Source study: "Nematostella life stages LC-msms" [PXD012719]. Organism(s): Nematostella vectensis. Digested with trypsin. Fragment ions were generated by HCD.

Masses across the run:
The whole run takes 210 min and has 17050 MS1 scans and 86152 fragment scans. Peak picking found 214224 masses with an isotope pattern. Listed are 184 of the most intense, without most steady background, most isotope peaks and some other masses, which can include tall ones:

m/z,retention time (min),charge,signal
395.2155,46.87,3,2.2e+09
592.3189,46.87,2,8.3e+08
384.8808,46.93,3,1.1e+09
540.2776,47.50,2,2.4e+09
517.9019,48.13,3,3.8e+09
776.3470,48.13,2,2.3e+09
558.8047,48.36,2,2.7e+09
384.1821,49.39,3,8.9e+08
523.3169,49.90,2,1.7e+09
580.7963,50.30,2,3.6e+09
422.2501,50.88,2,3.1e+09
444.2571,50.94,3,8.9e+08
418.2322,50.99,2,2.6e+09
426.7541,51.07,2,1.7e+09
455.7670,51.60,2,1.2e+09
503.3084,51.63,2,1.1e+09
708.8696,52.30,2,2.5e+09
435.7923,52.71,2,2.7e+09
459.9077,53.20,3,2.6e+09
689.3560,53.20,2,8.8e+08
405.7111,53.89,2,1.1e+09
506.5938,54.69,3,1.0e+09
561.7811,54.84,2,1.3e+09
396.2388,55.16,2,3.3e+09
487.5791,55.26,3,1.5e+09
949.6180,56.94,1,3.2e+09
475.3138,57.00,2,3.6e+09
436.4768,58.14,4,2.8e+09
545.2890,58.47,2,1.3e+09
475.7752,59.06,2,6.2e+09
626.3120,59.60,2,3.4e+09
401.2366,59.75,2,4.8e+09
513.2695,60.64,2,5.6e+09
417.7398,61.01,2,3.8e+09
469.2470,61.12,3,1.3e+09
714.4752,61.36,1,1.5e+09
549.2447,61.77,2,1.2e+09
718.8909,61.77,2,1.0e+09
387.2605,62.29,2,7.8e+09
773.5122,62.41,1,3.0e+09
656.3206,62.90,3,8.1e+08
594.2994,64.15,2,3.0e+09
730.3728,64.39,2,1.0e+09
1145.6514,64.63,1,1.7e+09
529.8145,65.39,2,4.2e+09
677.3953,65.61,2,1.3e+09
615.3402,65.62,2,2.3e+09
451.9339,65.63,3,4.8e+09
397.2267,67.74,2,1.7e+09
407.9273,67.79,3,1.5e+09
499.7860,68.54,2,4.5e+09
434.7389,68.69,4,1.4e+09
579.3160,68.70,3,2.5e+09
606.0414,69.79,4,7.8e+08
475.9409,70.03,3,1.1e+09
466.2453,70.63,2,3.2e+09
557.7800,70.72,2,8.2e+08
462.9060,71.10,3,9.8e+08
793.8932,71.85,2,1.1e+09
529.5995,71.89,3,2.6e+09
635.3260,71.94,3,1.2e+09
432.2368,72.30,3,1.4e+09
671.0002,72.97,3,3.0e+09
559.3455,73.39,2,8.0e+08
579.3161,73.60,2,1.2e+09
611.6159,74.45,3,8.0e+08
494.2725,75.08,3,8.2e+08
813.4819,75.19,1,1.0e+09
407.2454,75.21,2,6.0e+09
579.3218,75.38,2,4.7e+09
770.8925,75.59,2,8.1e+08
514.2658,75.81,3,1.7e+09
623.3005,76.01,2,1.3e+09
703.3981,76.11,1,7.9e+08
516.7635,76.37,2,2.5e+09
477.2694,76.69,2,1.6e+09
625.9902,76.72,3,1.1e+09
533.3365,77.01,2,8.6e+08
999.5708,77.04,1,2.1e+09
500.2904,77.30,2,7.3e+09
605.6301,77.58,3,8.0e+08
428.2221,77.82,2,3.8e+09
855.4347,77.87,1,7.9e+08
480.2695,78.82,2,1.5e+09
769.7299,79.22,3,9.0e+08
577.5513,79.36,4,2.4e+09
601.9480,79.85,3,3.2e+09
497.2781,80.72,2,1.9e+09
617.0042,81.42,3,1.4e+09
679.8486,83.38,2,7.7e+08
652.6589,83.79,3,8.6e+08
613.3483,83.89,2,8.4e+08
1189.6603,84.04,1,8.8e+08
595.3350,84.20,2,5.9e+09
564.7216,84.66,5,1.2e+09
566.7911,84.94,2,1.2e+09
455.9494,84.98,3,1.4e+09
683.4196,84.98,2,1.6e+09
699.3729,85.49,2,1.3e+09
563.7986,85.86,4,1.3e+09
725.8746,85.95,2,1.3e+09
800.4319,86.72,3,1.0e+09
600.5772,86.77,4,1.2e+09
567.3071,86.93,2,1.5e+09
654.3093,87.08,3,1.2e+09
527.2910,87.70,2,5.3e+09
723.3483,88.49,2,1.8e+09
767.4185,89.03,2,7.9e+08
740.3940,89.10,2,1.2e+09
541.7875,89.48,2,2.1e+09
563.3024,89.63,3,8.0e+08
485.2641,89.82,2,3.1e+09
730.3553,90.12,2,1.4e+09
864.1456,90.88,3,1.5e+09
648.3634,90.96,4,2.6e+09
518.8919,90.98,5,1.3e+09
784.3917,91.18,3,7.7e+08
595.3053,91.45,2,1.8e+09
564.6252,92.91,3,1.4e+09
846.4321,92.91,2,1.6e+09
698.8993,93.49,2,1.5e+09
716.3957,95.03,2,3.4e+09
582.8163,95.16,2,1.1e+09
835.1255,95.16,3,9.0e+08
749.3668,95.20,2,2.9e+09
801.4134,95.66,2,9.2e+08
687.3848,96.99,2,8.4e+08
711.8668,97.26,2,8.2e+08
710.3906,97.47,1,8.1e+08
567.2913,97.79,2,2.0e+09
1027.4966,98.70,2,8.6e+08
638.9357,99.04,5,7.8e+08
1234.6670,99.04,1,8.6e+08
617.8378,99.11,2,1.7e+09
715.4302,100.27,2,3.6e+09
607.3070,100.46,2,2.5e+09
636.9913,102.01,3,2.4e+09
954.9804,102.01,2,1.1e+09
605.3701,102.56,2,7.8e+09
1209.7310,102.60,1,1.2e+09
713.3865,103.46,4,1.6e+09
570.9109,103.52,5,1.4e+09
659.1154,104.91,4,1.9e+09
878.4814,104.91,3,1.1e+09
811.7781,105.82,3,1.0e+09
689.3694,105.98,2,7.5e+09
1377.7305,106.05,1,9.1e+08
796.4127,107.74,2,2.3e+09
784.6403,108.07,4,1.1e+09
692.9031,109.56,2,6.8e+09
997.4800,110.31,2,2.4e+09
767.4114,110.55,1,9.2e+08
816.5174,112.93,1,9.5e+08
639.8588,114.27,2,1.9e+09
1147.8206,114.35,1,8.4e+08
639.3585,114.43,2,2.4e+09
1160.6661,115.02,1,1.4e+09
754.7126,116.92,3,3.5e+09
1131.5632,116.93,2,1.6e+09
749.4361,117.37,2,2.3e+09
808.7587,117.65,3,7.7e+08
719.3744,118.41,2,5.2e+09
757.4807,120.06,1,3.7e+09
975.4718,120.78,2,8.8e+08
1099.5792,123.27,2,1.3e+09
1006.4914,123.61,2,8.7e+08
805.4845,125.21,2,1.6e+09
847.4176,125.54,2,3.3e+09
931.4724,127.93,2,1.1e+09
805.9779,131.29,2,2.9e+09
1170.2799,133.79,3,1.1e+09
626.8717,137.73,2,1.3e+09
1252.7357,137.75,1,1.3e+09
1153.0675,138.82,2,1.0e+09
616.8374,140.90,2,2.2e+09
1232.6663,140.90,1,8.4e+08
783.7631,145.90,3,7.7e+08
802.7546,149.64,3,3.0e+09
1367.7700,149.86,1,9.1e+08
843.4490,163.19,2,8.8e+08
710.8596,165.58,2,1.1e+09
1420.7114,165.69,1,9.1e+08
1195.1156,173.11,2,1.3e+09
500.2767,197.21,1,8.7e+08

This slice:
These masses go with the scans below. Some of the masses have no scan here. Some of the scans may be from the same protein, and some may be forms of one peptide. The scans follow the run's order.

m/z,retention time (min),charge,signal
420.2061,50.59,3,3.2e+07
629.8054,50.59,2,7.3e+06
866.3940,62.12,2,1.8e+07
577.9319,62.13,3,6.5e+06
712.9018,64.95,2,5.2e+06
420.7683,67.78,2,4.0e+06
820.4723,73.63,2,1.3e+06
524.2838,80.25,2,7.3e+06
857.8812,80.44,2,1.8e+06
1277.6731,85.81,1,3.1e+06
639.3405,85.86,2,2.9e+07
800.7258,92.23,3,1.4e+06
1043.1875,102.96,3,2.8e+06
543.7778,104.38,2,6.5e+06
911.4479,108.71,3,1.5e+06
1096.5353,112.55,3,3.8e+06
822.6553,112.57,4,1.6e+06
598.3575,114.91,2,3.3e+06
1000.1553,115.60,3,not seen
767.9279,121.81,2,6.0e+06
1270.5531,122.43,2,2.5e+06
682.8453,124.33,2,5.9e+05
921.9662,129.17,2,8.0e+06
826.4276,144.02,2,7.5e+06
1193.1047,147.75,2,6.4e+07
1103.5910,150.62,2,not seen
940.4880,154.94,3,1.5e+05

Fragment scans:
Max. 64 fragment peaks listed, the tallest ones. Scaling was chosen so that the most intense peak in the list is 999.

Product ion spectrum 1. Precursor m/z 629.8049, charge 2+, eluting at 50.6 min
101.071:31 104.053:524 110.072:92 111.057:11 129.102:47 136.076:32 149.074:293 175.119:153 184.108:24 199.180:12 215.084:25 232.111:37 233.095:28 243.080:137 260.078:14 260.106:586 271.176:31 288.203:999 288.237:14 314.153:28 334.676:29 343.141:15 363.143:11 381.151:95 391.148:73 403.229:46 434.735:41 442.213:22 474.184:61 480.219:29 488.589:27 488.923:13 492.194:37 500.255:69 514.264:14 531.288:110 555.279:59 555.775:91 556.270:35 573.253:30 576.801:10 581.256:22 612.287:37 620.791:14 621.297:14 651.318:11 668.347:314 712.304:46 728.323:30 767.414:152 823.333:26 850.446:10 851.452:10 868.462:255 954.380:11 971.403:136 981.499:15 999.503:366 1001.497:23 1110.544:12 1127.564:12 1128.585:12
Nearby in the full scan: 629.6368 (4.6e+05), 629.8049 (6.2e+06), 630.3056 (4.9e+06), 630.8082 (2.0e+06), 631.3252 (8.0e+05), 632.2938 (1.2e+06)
Putative peptide: MQMTVHQDIR (almost certain, 99%)
What each peak is:
- 175.119: y1+
- 288.203: y2+
- 403.229: y3+
- 531.288: y4+
- 668.347: y5+
- 334.676: y5++
- 767.414: y6+
- 868.462: y7+
- 434.735: y7++
- 999.503: y8+
- 500.255: y8++
- 1127.564: y9+
- 260.106: b2+
- 391.148: b3+
- 492.194: b4+
- 728.323: b6+
- 971.403: b8+
- 271.176: y2-NH3+
- 514.264: y4-NH3+
- 651.318: y5-NH3+
- 850.446: y7-H2O+
- 981.499: y8-H2O+
- 1110.544: y9-NH3+
- 555.279: y9-H2O++
- 555.775: y9-NH3++
- 243.080: b2-NH3+
- 474.184: b4-H2O+
- 573.253: b5-H2O+
- 954.380: b8-NH3+
- 232.111: a2+
- 621.297: prec-NH3++
- 215.084: MT-H2O internal
- 233.095: MT internal
- 381.151: HQD internal
- 480.219: VHQD internal
- 101.071: Q immonium
- 104.053: M immonium
- 110.072: H immonium
- 851.452: y7-H2O+ 13C

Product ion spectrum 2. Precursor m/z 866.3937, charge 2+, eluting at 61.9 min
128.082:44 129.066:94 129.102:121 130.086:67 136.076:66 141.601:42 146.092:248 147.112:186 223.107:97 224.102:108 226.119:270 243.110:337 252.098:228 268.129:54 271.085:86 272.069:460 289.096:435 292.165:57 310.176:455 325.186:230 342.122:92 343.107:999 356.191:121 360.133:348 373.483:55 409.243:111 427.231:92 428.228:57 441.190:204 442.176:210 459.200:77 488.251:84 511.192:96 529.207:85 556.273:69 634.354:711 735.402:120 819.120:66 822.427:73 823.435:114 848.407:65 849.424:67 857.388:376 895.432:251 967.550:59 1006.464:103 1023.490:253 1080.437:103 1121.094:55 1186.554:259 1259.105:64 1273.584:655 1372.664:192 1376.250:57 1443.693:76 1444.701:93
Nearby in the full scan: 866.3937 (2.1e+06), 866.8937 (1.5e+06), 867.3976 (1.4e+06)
Putative peptide: QC[+57.0215]AVSYQC[+57.0215]TPQVYK (almost certain, 99%)
What each peak is:
- 147.112: y1+
- 310.176: y2+
- 409.243: y3+
- 634.354: y5+
- 735.402: y6+
- 895.432: y7+
- 1023.490: y8+
- 1186.554: y9+
- 1273.584: y10+
- 1372.664: y11+
- 1443.693: y12+
- 289.096: b2+
- 360.133: b3+
- 459.200: b4+
- 129.102: y1-H2O+
- 130.086: y1-NH3+
- 292.165: y2-H2O+
- 1006.464: y8-NH3+
- 271.085: b2-H2O+
- 272.069: b2-NH3+
- 342.122: b3-H2O+
- 343.107: b3-NH3+
- 441.190: b4-H2O+
- 442.176: b4-NH3+
- 529.207: b5-NH3+
- 857.388: prec-H2O++
- 226.119: PQ internal
- 325.186: PQV internal
- 488.251: PQVY internal
- 136.076: Y immonium
- 1444.701: y12+ 13C

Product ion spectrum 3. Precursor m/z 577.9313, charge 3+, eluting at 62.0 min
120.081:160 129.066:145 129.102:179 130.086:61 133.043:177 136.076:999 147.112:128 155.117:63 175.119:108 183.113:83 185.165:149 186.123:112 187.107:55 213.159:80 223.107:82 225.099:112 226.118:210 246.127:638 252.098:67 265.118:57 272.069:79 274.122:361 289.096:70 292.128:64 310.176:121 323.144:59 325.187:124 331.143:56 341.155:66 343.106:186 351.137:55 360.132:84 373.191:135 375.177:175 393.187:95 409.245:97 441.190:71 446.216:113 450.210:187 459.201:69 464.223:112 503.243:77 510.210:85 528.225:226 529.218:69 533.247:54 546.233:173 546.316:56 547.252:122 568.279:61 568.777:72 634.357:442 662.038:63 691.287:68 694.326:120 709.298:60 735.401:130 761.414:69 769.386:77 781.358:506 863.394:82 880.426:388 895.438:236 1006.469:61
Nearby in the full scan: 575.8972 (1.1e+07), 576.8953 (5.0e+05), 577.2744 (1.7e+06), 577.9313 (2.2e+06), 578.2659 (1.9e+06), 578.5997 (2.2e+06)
The same neutral mass as scan 2, in a different charge state and at about the same time. Shared peaks include scan 2's b3+, b4+, y1+, y2+, y3+, y5+, y6+ and y7+.
Putative peptide: QC[+57.0215]AVSYQC[+57.0215]TPQVYK (almost certain, 99%)
What each peak is:
- 147.112: y1+
- 310.176: y2+
- 409.245: y3+
- 634.357: y5+
- 735.401: y6+
- 895.438: y7+
- 289.096: b2+
- 360.132: b3+
- 459.201: b4+
- 546.233: b5+
- 709.298: b6+
- 129.102: y1-H2O+
- 130.086: y1-NH3+
- 1006.469: y8-NH3+
- 503.243: y8-H2O++
- 272.069: b2-NH3+
- 343.106: b3-NH3+
- 441.190: b4-H2O+
- 528.225: b5-H2O+
- 691.287: b6-H2O+
- 325.187: PQV internal
- 331.143: C[+57.0215]AV internal
- 133.043: C(cam) immonium
- 136.076: Y immonium
Another precursor seems to contribute: C[+57.0215]LVSFSNNGR, charge 2, m/z 577.27; its peaks: y1+ 175.119, b2+ 274.122, b3+ 373.191, b6+ 694.326, y7+ 781.358, y8+ 880.426

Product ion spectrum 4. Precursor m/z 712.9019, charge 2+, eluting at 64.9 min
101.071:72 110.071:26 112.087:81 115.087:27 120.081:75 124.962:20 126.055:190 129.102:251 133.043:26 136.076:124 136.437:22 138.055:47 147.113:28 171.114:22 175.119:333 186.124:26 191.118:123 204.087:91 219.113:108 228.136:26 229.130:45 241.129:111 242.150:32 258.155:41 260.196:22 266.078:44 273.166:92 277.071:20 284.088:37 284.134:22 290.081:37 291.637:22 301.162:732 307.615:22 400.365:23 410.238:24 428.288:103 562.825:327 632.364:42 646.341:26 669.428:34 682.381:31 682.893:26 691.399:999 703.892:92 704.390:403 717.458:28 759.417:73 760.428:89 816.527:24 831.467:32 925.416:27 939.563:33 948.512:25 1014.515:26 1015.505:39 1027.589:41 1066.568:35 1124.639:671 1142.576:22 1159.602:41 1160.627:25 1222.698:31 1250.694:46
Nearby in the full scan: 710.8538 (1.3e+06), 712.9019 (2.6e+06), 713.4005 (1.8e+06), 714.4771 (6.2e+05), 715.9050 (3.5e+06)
Putative peptide: unassigned

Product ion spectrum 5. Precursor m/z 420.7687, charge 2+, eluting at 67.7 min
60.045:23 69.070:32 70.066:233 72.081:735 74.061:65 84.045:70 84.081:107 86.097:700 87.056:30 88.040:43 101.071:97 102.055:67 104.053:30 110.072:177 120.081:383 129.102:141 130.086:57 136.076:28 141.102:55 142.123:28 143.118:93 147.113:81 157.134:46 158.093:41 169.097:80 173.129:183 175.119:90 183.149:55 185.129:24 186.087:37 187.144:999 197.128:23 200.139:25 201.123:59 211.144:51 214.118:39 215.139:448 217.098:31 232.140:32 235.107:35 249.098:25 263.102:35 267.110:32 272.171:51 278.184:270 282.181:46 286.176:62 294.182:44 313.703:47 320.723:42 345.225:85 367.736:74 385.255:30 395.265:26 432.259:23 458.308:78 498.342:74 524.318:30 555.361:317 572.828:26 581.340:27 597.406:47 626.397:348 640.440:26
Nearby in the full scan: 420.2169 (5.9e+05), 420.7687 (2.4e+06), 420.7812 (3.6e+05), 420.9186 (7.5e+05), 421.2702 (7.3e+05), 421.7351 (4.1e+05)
Putative peptide: TIAPLIGR (almost certain, 99%)
What each peak is:
- 175.119: y1+
- 232.140: y2+
- 345.225: y3+
- 458.308: y4+
- 555.361: y5+
- 278.184: y5++
- 626.397: y6+
- 313.703: y6++
- 215.139: b2+
- 286.176: b3+
- 158.093: y1-NH3+
- 197.128: b2-H2O+
- 74.061: a1+
- 187.144: a2+
- 141.102: AP-CO internal
- 157.134: IA-CO internal
- 169.097: AP internal
- 183.149: PL-CO internal
- 185.129: IA internal
- 211.144: PL internal
- 282.181: IAP internal
- 395.265: IAPL internal
- 70.066: P immonium
- 86.097: L/I immonium

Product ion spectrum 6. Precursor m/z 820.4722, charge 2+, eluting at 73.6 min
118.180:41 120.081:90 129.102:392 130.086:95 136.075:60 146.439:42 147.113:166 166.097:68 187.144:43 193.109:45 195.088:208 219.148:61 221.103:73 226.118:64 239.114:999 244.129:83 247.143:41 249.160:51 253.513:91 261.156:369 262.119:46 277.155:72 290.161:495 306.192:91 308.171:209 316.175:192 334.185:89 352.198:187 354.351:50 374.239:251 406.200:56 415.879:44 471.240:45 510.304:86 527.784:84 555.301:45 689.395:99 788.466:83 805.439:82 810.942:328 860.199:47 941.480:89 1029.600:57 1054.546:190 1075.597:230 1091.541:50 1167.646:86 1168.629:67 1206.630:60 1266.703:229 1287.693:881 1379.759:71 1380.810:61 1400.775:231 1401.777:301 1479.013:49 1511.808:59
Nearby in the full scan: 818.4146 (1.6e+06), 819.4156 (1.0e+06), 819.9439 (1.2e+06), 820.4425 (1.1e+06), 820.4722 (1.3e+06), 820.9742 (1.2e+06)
Putative peptide: KGGPGITQSDLLVINK (almost certain, 99%)
What each peak is:
- 147.113: y1+
- 261.156: y2+
- 374.239: y3+
- 1029.600: y9+
- 510.304: b6+
- 941.480: b10+
- 471.240: b10++
- 1054.546: b11+
- 527.784: b11++
- 1167.646: b12+
- 1266.703: b13+
- 129.102: y1-H2O+
- 130.086: y1-NH3+
- 244.129: y2-NH3+
- 226.118: b3-NH3+

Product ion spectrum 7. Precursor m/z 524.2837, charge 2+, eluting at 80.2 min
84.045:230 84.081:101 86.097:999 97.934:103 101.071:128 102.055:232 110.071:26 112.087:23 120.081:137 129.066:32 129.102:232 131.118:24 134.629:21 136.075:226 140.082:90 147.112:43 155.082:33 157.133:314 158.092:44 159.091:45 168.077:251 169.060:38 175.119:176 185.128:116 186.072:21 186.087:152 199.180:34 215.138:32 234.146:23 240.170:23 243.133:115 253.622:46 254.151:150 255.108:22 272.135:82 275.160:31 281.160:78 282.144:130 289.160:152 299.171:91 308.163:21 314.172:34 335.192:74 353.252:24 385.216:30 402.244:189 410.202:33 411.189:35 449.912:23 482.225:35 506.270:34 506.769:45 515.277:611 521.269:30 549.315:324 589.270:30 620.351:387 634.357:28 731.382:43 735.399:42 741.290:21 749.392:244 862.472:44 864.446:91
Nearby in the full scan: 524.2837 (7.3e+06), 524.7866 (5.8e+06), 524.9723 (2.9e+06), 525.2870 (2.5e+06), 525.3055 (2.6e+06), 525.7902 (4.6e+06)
Putative peptide: QGLEAFINR (almost certain, 99%)
What each peak is:
- 175.119: y1+
- 289.160: y2+
- 402.244: y3+
- 549.315: y4+
- 275.160: y4++
- 620.351: y5+
- 749.392: y6+
- 862.472: y7+
- 186.087: b2+
- 299.171: b3+
- 272.135: y2-NH3+
- 385.216: y3-NH3+
- 731.382: y6-H2O+
- 168.077: b2-H2O+
- 169.060: b2-NH3+
- 281.160: b3-H2O+
- 282.144: b3-NH3+
- 410.202: b4-H2O+
- 411.189: b4-NH3+
- 482.225: b5-NH3+
- 101.071: a1+
- 158.092: a2+
- 515.277: prec-H2O++
- 215.138: LE-CO internal
- 243.133: LE internal
- 314.172: LEA internal
- 84.045: E-H2O immonium
- 86.097: L/I immonium
- 102.055: E immonium
- 112.087: R-NH3 immonium
- 120.081: F immonium

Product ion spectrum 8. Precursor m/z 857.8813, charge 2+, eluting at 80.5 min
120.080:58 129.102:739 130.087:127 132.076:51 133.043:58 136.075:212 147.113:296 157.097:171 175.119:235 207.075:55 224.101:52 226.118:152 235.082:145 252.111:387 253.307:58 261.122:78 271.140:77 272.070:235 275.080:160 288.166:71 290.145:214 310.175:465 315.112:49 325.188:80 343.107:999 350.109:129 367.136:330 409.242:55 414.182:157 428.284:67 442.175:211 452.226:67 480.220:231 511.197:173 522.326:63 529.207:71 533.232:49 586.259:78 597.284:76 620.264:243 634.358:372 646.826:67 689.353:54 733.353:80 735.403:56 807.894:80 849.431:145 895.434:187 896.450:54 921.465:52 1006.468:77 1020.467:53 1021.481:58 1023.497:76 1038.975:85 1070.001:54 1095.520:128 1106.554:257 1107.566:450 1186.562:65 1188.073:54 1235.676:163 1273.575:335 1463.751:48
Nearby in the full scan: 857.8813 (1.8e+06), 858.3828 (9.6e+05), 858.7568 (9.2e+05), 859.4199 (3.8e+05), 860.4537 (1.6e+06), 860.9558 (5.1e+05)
Compared with scan 3, the neutral mass is about 17.02 Da lighter. The peaks in common include that scan's y1+, y2+, y3+, y5+, y6+ and y7+. Shifted by that mass: that scan's b2+ to 272.070, b3+ to 343.107, b4+ to 442.175, b5+ to 529.207.
Putative peptide: [-17.0265]-QC[+57.0215]AVSYQC[+57.0215]TPQVYK (almost certain, 99%)
What each peak is:
- 147.113: y1+
- 310.175: y2+
- 409.242: y3+
- 634.358: y5+
- 735.403: y6+
- 895.434: y7+
- 1023.497: y8+
- 1186.562: y9+
- 272.070: b2+
- 343.107: b3+
- 442.175: b4+
- 529.207: b5+
- 129.102: y1-H2O+
- 130.087: y1-NH3+
- 1006.468: y8-NH3+
- 511.197: b5-H2O+
- 315.112: a3+
- 414.182: a4+
- 325.188: PQV internal
- 133.043: C(cam) immonium
- 136.075: Y immonium

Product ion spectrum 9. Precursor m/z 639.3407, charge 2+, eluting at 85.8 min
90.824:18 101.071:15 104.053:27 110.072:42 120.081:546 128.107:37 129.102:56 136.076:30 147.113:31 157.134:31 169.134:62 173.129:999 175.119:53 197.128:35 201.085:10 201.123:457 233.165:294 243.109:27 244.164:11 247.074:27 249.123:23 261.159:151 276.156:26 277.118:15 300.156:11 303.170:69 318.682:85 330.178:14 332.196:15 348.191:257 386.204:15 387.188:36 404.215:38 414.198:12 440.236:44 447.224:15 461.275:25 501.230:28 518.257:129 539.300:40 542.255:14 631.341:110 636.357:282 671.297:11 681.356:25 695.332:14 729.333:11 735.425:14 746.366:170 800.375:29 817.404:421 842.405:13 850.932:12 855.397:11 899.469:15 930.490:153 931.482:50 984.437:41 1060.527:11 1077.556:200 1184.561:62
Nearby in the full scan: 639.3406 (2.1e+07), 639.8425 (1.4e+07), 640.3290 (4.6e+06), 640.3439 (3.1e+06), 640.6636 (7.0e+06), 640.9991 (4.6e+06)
Putative peptide: SIFLADINQEK (almost certain, 99%)
What each peak is:
- 147.113: y1+
- 276.156: y2+
- 404.215: y3+
- 518.257: y4+
- 631.341: y5+
- 746.366: y6+
- 817.404: y7+
- 930.490: y8+
- 1077.556: y9+
- 201.123: b2+
- 348.191: b3+
- 461.275: b4+
- 129.102: y1-H2O+
- 386.204: y3-H2O+
- 387.188: y3-NH3+
- 501.230: y4-NH3+
- 800.375: y7-NH3+
- 1060.527: y9-NH3+
- 330.178: b3-H2O+
- 173.129: a2+
- 233.165: IF-CO internal
- 243.109: NQ internal
- 261.159: IF internal
- 300.156: LAD internal
- 332.196: FLA internal
- 414.198: ADIN internal
- 447.224: FLAD internal
- 101.071: Q immonium
- 120.081: F immonium

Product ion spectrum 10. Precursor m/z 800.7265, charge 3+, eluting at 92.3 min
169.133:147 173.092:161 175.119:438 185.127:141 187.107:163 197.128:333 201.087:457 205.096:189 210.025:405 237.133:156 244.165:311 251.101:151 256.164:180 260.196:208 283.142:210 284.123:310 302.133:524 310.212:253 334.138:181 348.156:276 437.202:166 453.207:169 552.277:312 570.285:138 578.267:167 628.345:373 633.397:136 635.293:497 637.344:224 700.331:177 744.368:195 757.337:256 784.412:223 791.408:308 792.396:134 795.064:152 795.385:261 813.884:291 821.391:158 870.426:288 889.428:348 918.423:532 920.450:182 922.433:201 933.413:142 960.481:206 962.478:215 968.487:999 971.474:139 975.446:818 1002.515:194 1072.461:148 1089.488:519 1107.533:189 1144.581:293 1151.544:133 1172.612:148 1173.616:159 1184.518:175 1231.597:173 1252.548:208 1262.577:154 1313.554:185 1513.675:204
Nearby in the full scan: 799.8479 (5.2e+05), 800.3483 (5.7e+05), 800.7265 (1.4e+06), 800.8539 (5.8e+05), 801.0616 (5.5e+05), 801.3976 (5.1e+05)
Putative peptide: VSDYPVILSLENHC[+57.0215]NIENQR (almost certain, 99%)
What each peak is:
- 175.119: y1+
- 933.413: y7+
- 1184.518: y9+
- 1313.554: y10+
- 1513.675: y12+
- 757.337: y12++
- 813.884: y13++
- 870.426: y14++
- 968.487: y16++
- 1107.533: y18++
- 187.107: b2+
- 302.133: b3+
- 284.123: b3-H2O+
- 310.212: PVI internal

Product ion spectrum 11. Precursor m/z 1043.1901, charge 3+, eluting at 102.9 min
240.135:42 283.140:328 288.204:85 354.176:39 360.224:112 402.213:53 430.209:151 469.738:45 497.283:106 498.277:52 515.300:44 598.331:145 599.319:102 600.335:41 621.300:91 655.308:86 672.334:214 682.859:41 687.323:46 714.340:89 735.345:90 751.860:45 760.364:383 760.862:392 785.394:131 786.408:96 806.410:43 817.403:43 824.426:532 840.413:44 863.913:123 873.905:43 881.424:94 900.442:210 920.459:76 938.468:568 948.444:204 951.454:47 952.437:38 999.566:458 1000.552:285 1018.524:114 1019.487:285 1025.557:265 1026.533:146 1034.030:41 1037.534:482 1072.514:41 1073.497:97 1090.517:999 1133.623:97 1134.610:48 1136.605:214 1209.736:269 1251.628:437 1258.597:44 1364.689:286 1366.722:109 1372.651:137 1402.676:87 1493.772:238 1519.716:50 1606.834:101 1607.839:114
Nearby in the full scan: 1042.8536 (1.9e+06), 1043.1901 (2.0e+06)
Putative peptide: KQNLDDAYAAPANFLEIDVVNPETHGVGK selected as M+2 (almost certain, 99%)
What each peak is:
- 360.224: y4+
- 497.283: y5+
- 598.331: y6+
- 824.426: y8+
- 938.468: y9+
- 469.738: y9++
- 1037.534: y10+
- 1136.605: y11+
- 1251.628: y12+
- 682.859: y13++
- 1493.772: y14+
- 1606.834: y15+
- 1018.524: y19++
- 599.319: b5+
- 714.340: b6+
- 948.444: b8+
- 1019.487: b9+
- 1090.517: b10+
- 1258.597: b12+
- 1372.651: b13+
- 1519.716: b14+
- 760.364: b14++
- 881.424: b16++
- 806.410: y8-H2O+
- 920.459: y9-H2O+
- 240.135: b2-NH3+
- 354.176: b3-NH3+
- 1072.514: b10-H2O+
- 1073.497: b10-NH3+
- 621.300: b12-NH3++
- 283.140: PAN internal
- 430.209: PANF internal
- 672.334: PANFLE internal
- 760.862: b14++ 13C
- 1607.839: y15+ 13C

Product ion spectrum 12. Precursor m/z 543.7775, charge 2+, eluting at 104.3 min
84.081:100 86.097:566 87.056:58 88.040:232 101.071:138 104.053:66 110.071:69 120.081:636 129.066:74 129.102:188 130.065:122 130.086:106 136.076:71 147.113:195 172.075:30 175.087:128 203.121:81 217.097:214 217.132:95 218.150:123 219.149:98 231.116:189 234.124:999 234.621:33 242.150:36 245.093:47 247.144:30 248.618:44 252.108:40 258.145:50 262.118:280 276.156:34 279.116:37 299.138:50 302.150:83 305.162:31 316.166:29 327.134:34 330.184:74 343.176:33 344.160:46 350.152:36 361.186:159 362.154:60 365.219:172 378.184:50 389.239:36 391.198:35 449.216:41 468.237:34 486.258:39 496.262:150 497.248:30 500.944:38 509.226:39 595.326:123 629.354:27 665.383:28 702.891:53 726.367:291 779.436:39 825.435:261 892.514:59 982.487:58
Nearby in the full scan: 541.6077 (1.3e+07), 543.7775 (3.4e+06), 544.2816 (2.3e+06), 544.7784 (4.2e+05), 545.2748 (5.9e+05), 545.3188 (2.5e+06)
Putative peptide: NFVMVMFAK (almost certain, 99%)
What each peak is:
- 147.113: y1+
- 218.150: y2+
- 365.219: y3+
- 496.262: y4+
- 595.326: y5+
- 726.367: y6+
- 825.435: y7+
- 262.118: b2+
- 361.186: b3+
- 129.102: y1-H2O+
- 130.086: y1-NH3+
- 245.093: b2-NH3+
- 343.176: b3-H2O+
- 344.160: b3-NH3+
- 87.056: a1+
- 234.124: a2+
- 203.121: VM-CO internal
- 219.149: FV-CO internal
- 231.116: VM internal
- 247.144: FV internal
- 279.116: MF internal
- 330.184: VMV internal
- 350.152: MFA internal
- 362.154: MVM internal
- 378.184: FVM internal
- 509.226: MVMF internal
- 84.081: K-NH3 immonium
- 104.053: M immonium
- 120.081: F immonium

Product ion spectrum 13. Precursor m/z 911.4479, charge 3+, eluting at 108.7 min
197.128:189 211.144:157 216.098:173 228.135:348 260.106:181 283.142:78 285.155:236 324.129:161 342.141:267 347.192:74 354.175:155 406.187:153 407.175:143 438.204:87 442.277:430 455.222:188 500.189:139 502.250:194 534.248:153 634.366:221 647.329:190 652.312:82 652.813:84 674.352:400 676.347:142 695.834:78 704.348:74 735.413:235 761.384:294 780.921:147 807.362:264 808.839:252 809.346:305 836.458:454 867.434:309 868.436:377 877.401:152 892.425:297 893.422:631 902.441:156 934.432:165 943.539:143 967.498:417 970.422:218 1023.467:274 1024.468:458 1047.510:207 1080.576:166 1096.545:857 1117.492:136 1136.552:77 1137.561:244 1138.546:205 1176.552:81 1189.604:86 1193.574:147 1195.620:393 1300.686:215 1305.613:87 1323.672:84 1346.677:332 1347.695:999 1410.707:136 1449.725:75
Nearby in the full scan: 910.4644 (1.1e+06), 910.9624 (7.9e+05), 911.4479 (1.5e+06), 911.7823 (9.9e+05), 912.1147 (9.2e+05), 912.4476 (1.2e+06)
Putative peptide: QLSDLHEQLEQSQVEMTTFQALR selected as M+1 (more likely than not, 80%); or QLSDLHEQLEQ[+0.9840]SQVEMTTFQALR (less likely, 5%)
What each peak is under the best match:
- 634.366: y5+
- 735.413: y6+
- 836.458: y7+
- 967.498: y8+
- 1096.545: y9+
- 1195.620: y10+
- 1323.672: y11+
- 1410.707: y12+
- 1193.574: b10+
- 761.384: y13-NH3++
- 676.347: b6-H2O+
- 934.432: b8-NH3+
- 1047.510: b9-NH3+
- 1176.552: b10-NH3+
- 652.312: b11-H2O++
- 652.813: b11-NH3++
- 695.834: b12-H2O++

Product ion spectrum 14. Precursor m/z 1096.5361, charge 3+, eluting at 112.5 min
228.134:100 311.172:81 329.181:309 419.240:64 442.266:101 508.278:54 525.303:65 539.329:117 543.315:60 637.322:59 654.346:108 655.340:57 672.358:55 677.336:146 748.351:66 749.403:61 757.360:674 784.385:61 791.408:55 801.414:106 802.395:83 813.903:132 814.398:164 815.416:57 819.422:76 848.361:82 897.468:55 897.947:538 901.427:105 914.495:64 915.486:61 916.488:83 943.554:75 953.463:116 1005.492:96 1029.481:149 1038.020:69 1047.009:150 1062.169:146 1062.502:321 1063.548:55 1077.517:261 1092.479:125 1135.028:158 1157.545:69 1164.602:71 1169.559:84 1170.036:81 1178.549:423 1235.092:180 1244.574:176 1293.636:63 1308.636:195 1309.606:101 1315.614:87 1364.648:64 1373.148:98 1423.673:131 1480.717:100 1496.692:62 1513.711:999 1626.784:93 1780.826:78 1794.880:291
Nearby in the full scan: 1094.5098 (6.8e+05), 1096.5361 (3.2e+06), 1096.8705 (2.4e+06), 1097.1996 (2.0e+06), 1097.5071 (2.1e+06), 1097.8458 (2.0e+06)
Putative peptide: TLNLTEFLSDGSSQPALPTASQGASHGNSPFR (almost certain, 99%)
What each peak is:
- 419.240: y3+
- 677.336: y6+
- 814.398: y7+
- 901.427: y8+
- 1029.481: y10+
- 1157.545: y11+
- 1244.574: y12+
- 1315.614: y13+
- 1513.711: y15+
- 757.360: y15++
- 1626.784: y16+
- 813.903: y16++
- 1794.880: y18+
- 897.947: y18++
- 1005.492: y20++
- 1077.517: y22++
- 1135.028: y23++
- 1178.549: y24++
- 1235.092: y25++
- 1308.636: y26++
- 1373.148: y27++
- 1423.673: y28++
- 329.181: b3+
- 442.266: b4+
- 543.315: b5+
- 672.358: b6+
- 819.422: b7+
- 1496.692: y15-NH3+
- 748.351: y15-H2O++
- 953.463: y19-NH3++
- 1170.036: y24-NH3++
- 311.172: b3-H2O+
- 525.303: b5-H2O+
- 654.346: b6-H2O+
- 801.414: b7-H2O+
- 802.395: b7-NH3+
- 914.495: b8-H2O+
- 915.486: b8-NH3+
- 228.134: LN internal

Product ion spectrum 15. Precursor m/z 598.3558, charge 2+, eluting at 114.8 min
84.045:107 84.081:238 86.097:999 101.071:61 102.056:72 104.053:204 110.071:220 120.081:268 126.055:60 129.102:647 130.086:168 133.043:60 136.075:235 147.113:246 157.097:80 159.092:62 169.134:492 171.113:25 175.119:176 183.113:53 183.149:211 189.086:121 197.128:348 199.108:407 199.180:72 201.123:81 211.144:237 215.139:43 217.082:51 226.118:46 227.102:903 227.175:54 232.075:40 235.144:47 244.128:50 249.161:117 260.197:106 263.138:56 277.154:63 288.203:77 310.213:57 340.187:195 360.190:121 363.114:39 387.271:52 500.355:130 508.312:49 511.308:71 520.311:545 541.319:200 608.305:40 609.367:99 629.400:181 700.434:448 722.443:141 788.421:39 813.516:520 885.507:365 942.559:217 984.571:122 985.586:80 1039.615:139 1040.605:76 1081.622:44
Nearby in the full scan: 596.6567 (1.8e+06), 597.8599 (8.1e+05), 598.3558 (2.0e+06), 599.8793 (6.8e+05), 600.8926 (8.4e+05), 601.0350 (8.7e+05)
Putative peptide: GVPEIAELVLR (almost certain, 99%)
What each peak is:
- 175.119: y1+
- 288.203: y2+
- 387.271: y3+
- 500.355: y4+
- 629.400: y5+
- 700.434: y6+
- 813.516: y7+
- 942.559: y8+
- 1039.615: y9+
- 520.311: y9++
- 157.097: b2+
- 511.308: y9-H2O++
- 129.102: a2+
- 340.187: PEI internal
- 84.045: E-H2O immonium
- 86.097: L/I immonium
- 102.056: E immonium

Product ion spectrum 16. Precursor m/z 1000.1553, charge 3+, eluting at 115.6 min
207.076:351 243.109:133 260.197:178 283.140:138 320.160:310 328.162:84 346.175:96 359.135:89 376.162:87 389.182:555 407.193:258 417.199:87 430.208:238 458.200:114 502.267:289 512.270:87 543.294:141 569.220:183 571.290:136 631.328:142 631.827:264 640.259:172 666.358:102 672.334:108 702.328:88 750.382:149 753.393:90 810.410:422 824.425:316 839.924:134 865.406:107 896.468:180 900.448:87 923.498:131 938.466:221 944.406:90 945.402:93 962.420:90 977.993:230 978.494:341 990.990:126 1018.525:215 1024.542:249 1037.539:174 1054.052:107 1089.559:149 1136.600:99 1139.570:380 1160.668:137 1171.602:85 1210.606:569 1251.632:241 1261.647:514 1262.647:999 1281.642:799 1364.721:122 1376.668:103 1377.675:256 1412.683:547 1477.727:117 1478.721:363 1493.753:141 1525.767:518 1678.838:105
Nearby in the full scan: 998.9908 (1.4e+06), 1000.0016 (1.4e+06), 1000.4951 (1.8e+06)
Putative peptide: QNLDDAYAAPANFLEIDVVNPETHGVGK selected as M+1 (highly likely, 90%)
What each peak is:
- 824.425: y8+
- 938.466: y9+
- 1037.539: y10+
- 1136.600: y11+
- 1251.632: y12+
- 1364.721: y13+
- 1493.753: y14+
- 1018.525: y19++
- 1054.052: y20++
- 1089.559: y21++
- 243.109: b2+
- 962.420: b9+
- 569.220: b5-NH3+
- 640.259: b6-NH3+
- 944.406: b9-H2O+
- 945.402: b9-NH3+

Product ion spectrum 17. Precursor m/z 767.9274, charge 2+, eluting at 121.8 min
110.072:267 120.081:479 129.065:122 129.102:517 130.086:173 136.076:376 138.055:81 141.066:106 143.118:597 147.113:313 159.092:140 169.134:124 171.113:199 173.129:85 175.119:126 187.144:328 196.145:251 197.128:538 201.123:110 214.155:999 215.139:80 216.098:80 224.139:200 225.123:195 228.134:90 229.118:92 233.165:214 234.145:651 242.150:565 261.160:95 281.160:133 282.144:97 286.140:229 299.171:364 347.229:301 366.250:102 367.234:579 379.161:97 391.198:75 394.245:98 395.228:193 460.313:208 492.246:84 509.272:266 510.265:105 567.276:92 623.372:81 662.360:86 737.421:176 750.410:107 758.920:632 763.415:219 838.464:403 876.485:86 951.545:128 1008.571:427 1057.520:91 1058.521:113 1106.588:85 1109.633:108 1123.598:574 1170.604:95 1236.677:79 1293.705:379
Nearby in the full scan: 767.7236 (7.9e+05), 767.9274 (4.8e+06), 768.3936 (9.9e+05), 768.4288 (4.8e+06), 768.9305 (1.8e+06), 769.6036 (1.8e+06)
Putative peptide: QLGIDGLTNYLLSK (almost certain, 99%)
What each peak is:
- 147.113: y1+
- 234.145: y2+
- 347.229: y3+
- 460.313: y4+
- 623.372: y5+
- 737.421: y6+
- 838.464: y7+
- 951.545: y8+
- 1008.571: y9+
- 1123.598: y10+
- 1236.677: y11+
- 1293.705: y12+
- 242.150: b2+
- 299.171: b3+
- 129.102: y1-H2O+
- 130.086: y1-NH3+
- 224.139: b2-H2O+
- 225.123: b2-NH3+
- 281.160: b3-H2O+
- 282.144: b3-NH3+
- 394.245: b4-H2O+
- 395.228: b4-NH3+
- 509.272: b5-H2O+
- 567.276: b6-NH3+
- 1057.520: b10-H2O+
- 1058.521: b10-NH3+
- 1170.604: b11-H2O+
- 214.155: a2+
- 758.920: prec-H2O++
- 143.118: LG-CO internal
- 171.113: LG internal
- 173.129: LS-CO internal
- 187.144: LT-CO internal
- 197.128: LT-H2O internal
- 201.123: LS internal
- 215.139: LT internal
- 216.098: TN internal
- 229.118: ID internal
- 286.140: GID internal
- 379.161: TNY internal
- 391.198: NYL internal
- 492.246: LTNY internal
- 136.076: Y immonium

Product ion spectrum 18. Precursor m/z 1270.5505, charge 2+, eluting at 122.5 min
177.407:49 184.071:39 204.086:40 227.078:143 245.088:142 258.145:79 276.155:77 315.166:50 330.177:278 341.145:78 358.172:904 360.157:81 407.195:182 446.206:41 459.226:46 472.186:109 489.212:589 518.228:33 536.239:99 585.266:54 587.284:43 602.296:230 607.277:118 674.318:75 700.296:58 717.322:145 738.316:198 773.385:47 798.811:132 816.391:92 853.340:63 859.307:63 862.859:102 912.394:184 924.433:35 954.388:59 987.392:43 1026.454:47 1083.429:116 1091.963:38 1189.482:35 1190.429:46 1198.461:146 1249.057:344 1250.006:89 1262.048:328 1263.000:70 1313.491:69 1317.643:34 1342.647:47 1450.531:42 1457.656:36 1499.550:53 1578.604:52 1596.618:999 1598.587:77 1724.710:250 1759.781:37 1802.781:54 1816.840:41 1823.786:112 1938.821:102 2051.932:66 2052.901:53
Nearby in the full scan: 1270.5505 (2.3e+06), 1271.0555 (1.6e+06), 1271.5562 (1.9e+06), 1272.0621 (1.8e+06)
Putative peptide: [+43.0058]-SNIMLDVKPWDDETDMAEMEK (highly likely, 90%)
What each peak is:
- 276.155: y2+
- 407.195: y3+
- 536.239: y4+
- 607.277: y5+
- 738.316: y6+
- 853.340: y7+
- 954.388: y8+
- 1083.429: y9+
- 1198.461: y10+
- 1313.491: y11+
- 1596.618: y13+
- 798.811: y13++
- 1724.710: y14+
- 862.859: y14++
- 1823.786: y15+
- 912.394: y15++
- 1938.821: y16+
- 1026.454: y17++
- 1091.963: y18++
- 245.088: b2+
- 358.172: b3+
- 489.212: b4+
- 602.296: b5+
- 717.322: b6+
- 816.391: b7+
- 1342.647: b11+
- 1802.781: b15+
- 258.145: y2-H2O+
- 518.228: y4-H2O+
- 1578.604: y13-H2O+
- 227.078: b2-H2O+
- 341.145: b3-NH3+
- 472.186: b4-NH3+
- 585.266: b5-NH3+
- 700.296: b6-NH3+
- 330.177: a3+
- 1262.048: prec-NH3++
- 360.157: MLD internal
- 459.226: MLDV internal

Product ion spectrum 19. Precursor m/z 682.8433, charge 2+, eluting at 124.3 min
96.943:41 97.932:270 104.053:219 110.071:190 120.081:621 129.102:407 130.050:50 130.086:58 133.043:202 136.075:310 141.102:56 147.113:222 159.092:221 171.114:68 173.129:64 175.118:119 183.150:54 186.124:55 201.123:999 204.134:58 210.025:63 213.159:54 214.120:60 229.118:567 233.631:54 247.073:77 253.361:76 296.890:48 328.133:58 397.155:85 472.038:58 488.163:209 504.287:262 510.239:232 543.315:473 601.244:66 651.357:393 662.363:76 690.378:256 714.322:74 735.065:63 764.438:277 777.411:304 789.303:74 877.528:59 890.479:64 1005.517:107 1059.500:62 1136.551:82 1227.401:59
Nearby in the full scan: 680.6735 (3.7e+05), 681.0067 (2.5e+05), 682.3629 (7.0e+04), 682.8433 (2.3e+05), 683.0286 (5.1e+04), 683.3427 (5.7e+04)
Putative peptide: DIMDLSFPLEGK (almost certain, 99%)
What each peak is:
- 147.113: y1+
- 204.134: y2+
- 543.315: y5+
- 690.378: y6+
- 777.411: y7+
- 1005.517: y9+
- 1136.551: y10+
- 229.118: b2+
- 129.102: y1-H2O+
- 130.086: y1-NH3+
- 186.124: y2-H2O+
- 201.123: a2+
- 247.073: MD internal
- 104.053: M immonium
- 120.081: F immonium

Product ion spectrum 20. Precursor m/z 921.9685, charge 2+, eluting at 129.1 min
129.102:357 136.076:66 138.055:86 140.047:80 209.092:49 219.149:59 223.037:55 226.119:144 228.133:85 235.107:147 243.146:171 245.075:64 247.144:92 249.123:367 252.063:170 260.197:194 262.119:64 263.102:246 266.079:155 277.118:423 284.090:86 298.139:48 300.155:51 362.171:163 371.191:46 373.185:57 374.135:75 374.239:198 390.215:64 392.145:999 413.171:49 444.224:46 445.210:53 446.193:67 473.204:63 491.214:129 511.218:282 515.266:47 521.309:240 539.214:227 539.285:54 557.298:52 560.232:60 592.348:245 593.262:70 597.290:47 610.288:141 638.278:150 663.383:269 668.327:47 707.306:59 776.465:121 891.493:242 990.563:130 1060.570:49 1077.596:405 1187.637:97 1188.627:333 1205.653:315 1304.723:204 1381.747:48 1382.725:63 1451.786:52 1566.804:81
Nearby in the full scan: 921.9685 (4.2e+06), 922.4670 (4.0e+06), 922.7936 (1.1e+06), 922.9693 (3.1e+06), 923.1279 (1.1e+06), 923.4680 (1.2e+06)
Putative peptide: FEDFVQSVDIAAFNKI (almost certain, 99%)
What each peak is:
- 260.197: y2+
- 374.239: y3+
- 521.309: y4+
- 592.348: y5+
- 663.383: y6+
- 776.465: y7+
- 891.493: y8+
- 990.563: y9+
- 1077.596: y10+
- 1205.653: y11+
- 1304.723: y12+
- 1451.786: y13+
- 1566.804: y14+
- 277.118: b2+
- 392.145: b3+
- 539.214: b4+
- 638.278: b5+
- 1060.570: y10-NH3+
- 1187.637: y11-H2O+
- 1188.627: y11-NH3+
- 374.135: b3-H2O+
- 249.123: a2+
- 511.218: a4+
- 610.288: a5+
- 219.149: FV-CO internal
- 228.133: VQ internal
- 235.107: DF-CO internal
- 243.146: NK internal
- 245.075: ED internal
- 247.144: FV internal
- 262.119: FN internal
- 263.102: DF internal
- 300.155: DIA internal
- 362.171: DFV internal
- 371.191: DIAA internal
- 390.215: FNK internal
- 491.214: EDFV internal

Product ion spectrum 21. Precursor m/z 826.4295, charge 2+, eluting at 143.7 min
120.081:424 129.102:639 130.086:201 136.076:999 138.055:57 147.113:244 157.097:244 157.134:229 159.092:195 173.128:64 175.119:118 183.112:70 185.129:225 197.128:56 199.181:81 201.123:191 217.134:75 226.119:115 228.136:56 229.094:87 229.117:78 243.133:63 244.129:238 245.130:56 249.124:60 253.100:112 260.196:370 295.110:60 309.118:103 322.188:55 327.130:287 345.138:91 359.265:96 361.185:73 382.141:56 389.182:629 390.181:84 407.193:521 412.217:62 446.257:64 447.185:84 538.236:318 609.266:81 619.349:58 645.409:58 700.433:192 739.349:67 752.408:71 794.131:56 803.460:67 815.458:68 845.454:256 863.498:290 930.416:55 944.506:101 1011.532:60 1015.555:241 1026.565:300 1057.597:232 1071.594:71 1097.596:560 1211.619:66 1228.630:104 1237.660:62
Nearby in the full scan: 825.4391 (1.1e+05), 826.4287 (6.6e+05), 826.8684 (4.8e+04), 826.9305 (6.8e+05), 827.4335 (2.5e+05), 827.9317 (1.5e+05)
Putative peptide: no peptide assigned

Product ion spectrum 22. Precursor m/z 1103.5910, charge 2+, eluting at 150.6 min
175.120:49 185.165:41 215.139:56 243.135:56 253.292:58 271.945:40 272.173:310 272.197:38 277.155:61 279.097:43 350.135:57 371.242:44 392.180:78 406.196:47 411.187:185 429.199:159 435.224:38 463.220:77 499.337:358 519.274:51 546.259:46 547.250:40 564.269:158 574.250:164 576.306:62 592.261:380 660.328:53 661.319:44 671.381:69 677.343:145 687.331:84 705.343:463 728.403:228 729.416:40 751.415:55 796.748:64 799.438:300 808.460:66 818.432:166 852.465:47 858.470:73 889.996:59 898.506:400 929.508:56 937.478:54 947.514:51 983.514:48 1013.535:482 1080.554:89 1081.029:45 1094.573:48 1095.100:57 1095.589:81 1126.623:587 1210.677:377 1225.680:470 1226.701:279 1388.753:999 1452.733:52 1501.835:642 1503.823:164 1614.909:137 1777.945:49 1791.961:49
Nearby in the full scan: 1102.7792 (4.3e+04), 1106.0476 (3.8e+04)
Putative peptide: ELADYIIYVIDVAGGDKVPR (almost certain, 99%)
What each peak is:
- 175.120: y1+
- 272.173: y2+
- 371.242: y3+
- 499.337: y4+
- 671.381: y6+
- 728.403: y7+
- 799.438: y8+
- 898.506: y9+
- 1013.535: y10+
- 1126.623: y11+
- 1225.680: y12+
- 1388.753: y13+
- 1501.835: y14+
- 751.415: y14++
- 1614.909: y15+
- 243.135: b2+
- 429.199: b4+
- 592.261: b5+
- 705.343: b6+
- 818.432: b7+
- 1080.554: b9+
- 411.187: b4-H2O+
- 574.250: b5-H2O+
- 687.331: b6-H2O+
- 215.139: a2+
- 564.269: a5+
- 1094.573: prec-H2O++
- 277.155: YI internal
- 279.097: DY internal
- 350.135: ADY internal
- 392.180: DYI internal
- 463.220: LADY internal

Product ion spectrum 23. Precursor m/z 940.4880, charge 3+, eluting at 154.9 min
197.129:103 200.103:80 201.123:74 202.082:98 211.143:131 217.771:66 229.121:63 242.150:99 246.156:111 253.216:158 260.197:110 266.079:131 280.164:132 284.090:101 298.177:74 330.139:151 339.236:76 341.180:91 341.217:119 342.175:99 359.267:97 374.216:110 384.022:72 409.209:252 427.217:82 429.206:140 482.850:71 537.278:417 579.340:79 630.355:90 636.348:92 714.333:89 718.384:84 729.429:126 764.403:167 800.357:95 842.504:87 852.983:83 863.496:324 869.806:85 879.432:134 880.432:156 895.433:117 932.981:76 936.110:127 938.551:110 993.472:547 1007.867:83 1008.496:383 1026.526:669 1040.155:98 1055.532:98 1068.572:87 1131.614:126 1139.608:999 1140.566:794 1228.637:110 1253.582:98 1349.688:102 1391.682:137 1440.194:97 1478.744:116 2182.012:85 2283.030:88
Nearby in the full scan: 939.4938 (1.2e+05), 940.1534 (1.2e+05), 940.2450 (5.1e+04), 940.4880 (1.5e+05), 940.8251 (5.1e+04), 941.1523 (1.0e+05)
Putative peptide: DAFLEHSIILPLSELFNDQVYQAR selected as M+1 (highly likely, 90%)
What each peak is:
- 246.156: y2+
- 374.216: y3+
- 537.278: y4+
- 636.348: y5+
- 764.403: y6+
- 879.432: y7+
- 993.472: y8+
- 800.357: b7+
- 1026.526: b9+
- 1139.608: b10+
- 895.433: b8-H2O+
- 200.103: QA internal
- 201.123: SI internal
- 211.143: LP internal
- 280.164: PLS-H2O internal
- 298.177: PLS internal
- 427.217: PLSE internal
- 880.432: y7+ 13C

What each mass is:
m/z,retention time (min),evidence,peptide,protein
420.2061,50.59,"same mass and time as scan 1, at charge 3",MQMTVHQDIR,Uncharacterized protein (A7SRM2)
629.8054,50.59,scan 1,MQMTVHQDIR,Uncharacterized protein (A7SRM2)
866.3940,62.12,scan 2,QC[+57.0215]AVSYQC[+57.0215]TPQVYK,Uncharacterized protein (A7SRM2)
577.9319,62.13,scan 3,QC[+57.0215]AVSYQC[+57.0215]TPQVYK,Uncharacterized protein (A7SRM2)
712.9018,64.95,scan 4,no label,-
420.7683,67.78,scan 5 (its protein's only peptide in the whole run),TIAPLIGR,cdc5l (rests on one peptide)
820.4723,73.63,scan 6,KGGPGITQSDLLVINK,CobW/HypB/UreG nucleotide-binding domain-containing protein (A7S9M1)
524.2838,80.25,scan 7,QGLEAFINR,Sorting nexin-3 (A7SD93)
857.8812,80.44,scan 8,[-17.0265]-QC[+57.0215]AVSYQC[+57.0215]TPQVYK,Uncharacterized protein (A7SRM2)
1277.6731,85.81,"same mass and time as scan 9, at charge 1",SIFLADINQEK,Palmitoyl-protein thioesterase 1 (A7S9F2)
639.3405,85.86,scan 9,SIFLADINQEK,Palmitoyl-protein thioesterase 1 (A7S9F2)
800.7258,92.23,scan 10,VSDYPVILSLENHC[+57.0215]NIENQR,Phosphoinositide phospholipase C (A7SDH9)
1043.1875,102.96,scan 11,KQNLDDAYAAPANFLEIDVVNPETHGVGK selected as M+2,Sorting nexin-3 (A7SD93)
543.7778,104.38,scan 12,NFVMVMFAK,Palmitoyl-protein thioesterase 1 (A7S9F2)
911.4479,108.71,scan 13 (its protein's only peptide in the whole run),QLSDLHEQLEQSQVEMTTFQALR selected as M+1 (uncertain),cdc5l (rests on one peptide)
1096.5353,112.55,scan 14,TLNLTEFLSDGSSQPALPTASQGASHGNSPFR,RRM domain-containing protein (A7RG78)
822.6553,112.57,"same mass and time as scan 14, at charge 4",TLNLTEFLSDGSSQPALPTASQGASHGNSPFR,RRM domain-containing protein (A7RG78)
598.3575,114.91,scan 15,GVPEIAELVLR,CobW/HypB/UreG nucleotide-binding domain-containing protein (A7S9M1)
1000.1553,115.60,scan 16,QNLDDAYAAPANFLEIDVVNPETHGVGK selected as M+1,Sorting nexin-3 (A7SD93)
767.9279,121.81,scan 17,QLGIDGLTNYLLSK,Phosphoinositide phospholipase C (A7SDH9)
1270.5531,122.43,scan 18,[+43.0058]-SNIMLDVKPWDDETDMAEMEK,Translation elongation factor EF1B beta/delta subunit guanine nucleotide exchange domain-containing protein (A8DVB0)
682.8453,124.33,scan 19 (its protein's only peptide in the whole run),DIMDLSFPLEGK,Radial spoke head 14 homolog (A7RPM5) (rests on one peptide)
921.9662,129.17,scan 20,FEDFVQSVDIAAFNKI,Translation elongation factor EF1B beta/delta subunit guanine nucleotide exchange domain-containing protein (A8DVB0)
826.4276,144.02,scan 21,no label,-
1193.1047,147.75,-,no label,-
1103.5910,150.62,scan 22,ELADYIIYVIDVAGGDKVPR,CobW/HypB/UreG nucleotide-binding domain-containing protein (A7S9M1)
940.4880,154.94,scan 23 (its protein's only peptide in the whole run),DAFLEHSIILPLSELFNDQVYQAR selected as M+1,Radial spoke head 14 homolog (A7RPM5) (rests on one peptide)

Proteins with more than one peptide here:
- Scans 1, 2, 3 and 8: 2 peptides of Uncharacterized protein (NEMVEDRAFT_v1g246962, A7SRM2). These scans cover residues 73-96 of its 275 residues.
- Scans 5 and 13: 2 peptides of Cell division cycle 5-related protein (cdc5l, A7SD85). These scans cover residues 84-91 and 735-757 of its 805 residues.
- Scans 6, 15 and 22: 3 peptides of CobW/HypB/UreG nucleotide-binding domain-containing protein (NEMVEDRAFT_v1g110033, A7S9M1). These scans cover residues 145-180 and 217-227 of its 234 residues.
- Scans 7, 11 and 16: 3 peptides of Sorting nexin-3 (NEMVEDRAFT_v1g244464, A7SD93). These scans cover residues 21-49 and 126-134 of its 168 residues.
- Scans 9 and 12: 2 peptides of Palmitoyl-protein thioesterase 1 (NEMVEDRAFT_v1g187212, A7S9F2). These scans cover residues 159-169 and 184-192 of its 266 residues.
- Scans 10 and 17: 2 peptides of Phosphoinositide phospholipase C (NEMVEDRAFT_v1g114299, A7SDH9). These scans cover residues 180-193 and 291-310 of its 665 residues.
- Scans 18 and 20: 2 peptides of Translation elongation factor EF1B beta/delta subunit guanine nucleotide exchange domain-containing protein (NEMVEDRAFT_v1g155941, A8DVB0). These scans cover residues 5-25 and 75-90 of its 90 residues.
- Scans 19 and 23: 2 peptides of Radial spoke head 14 homolog (NEMVEDRAFT_v1g161307, A7RPM5). These scans cover residues 102-125 and 211-222 of its 341 residues.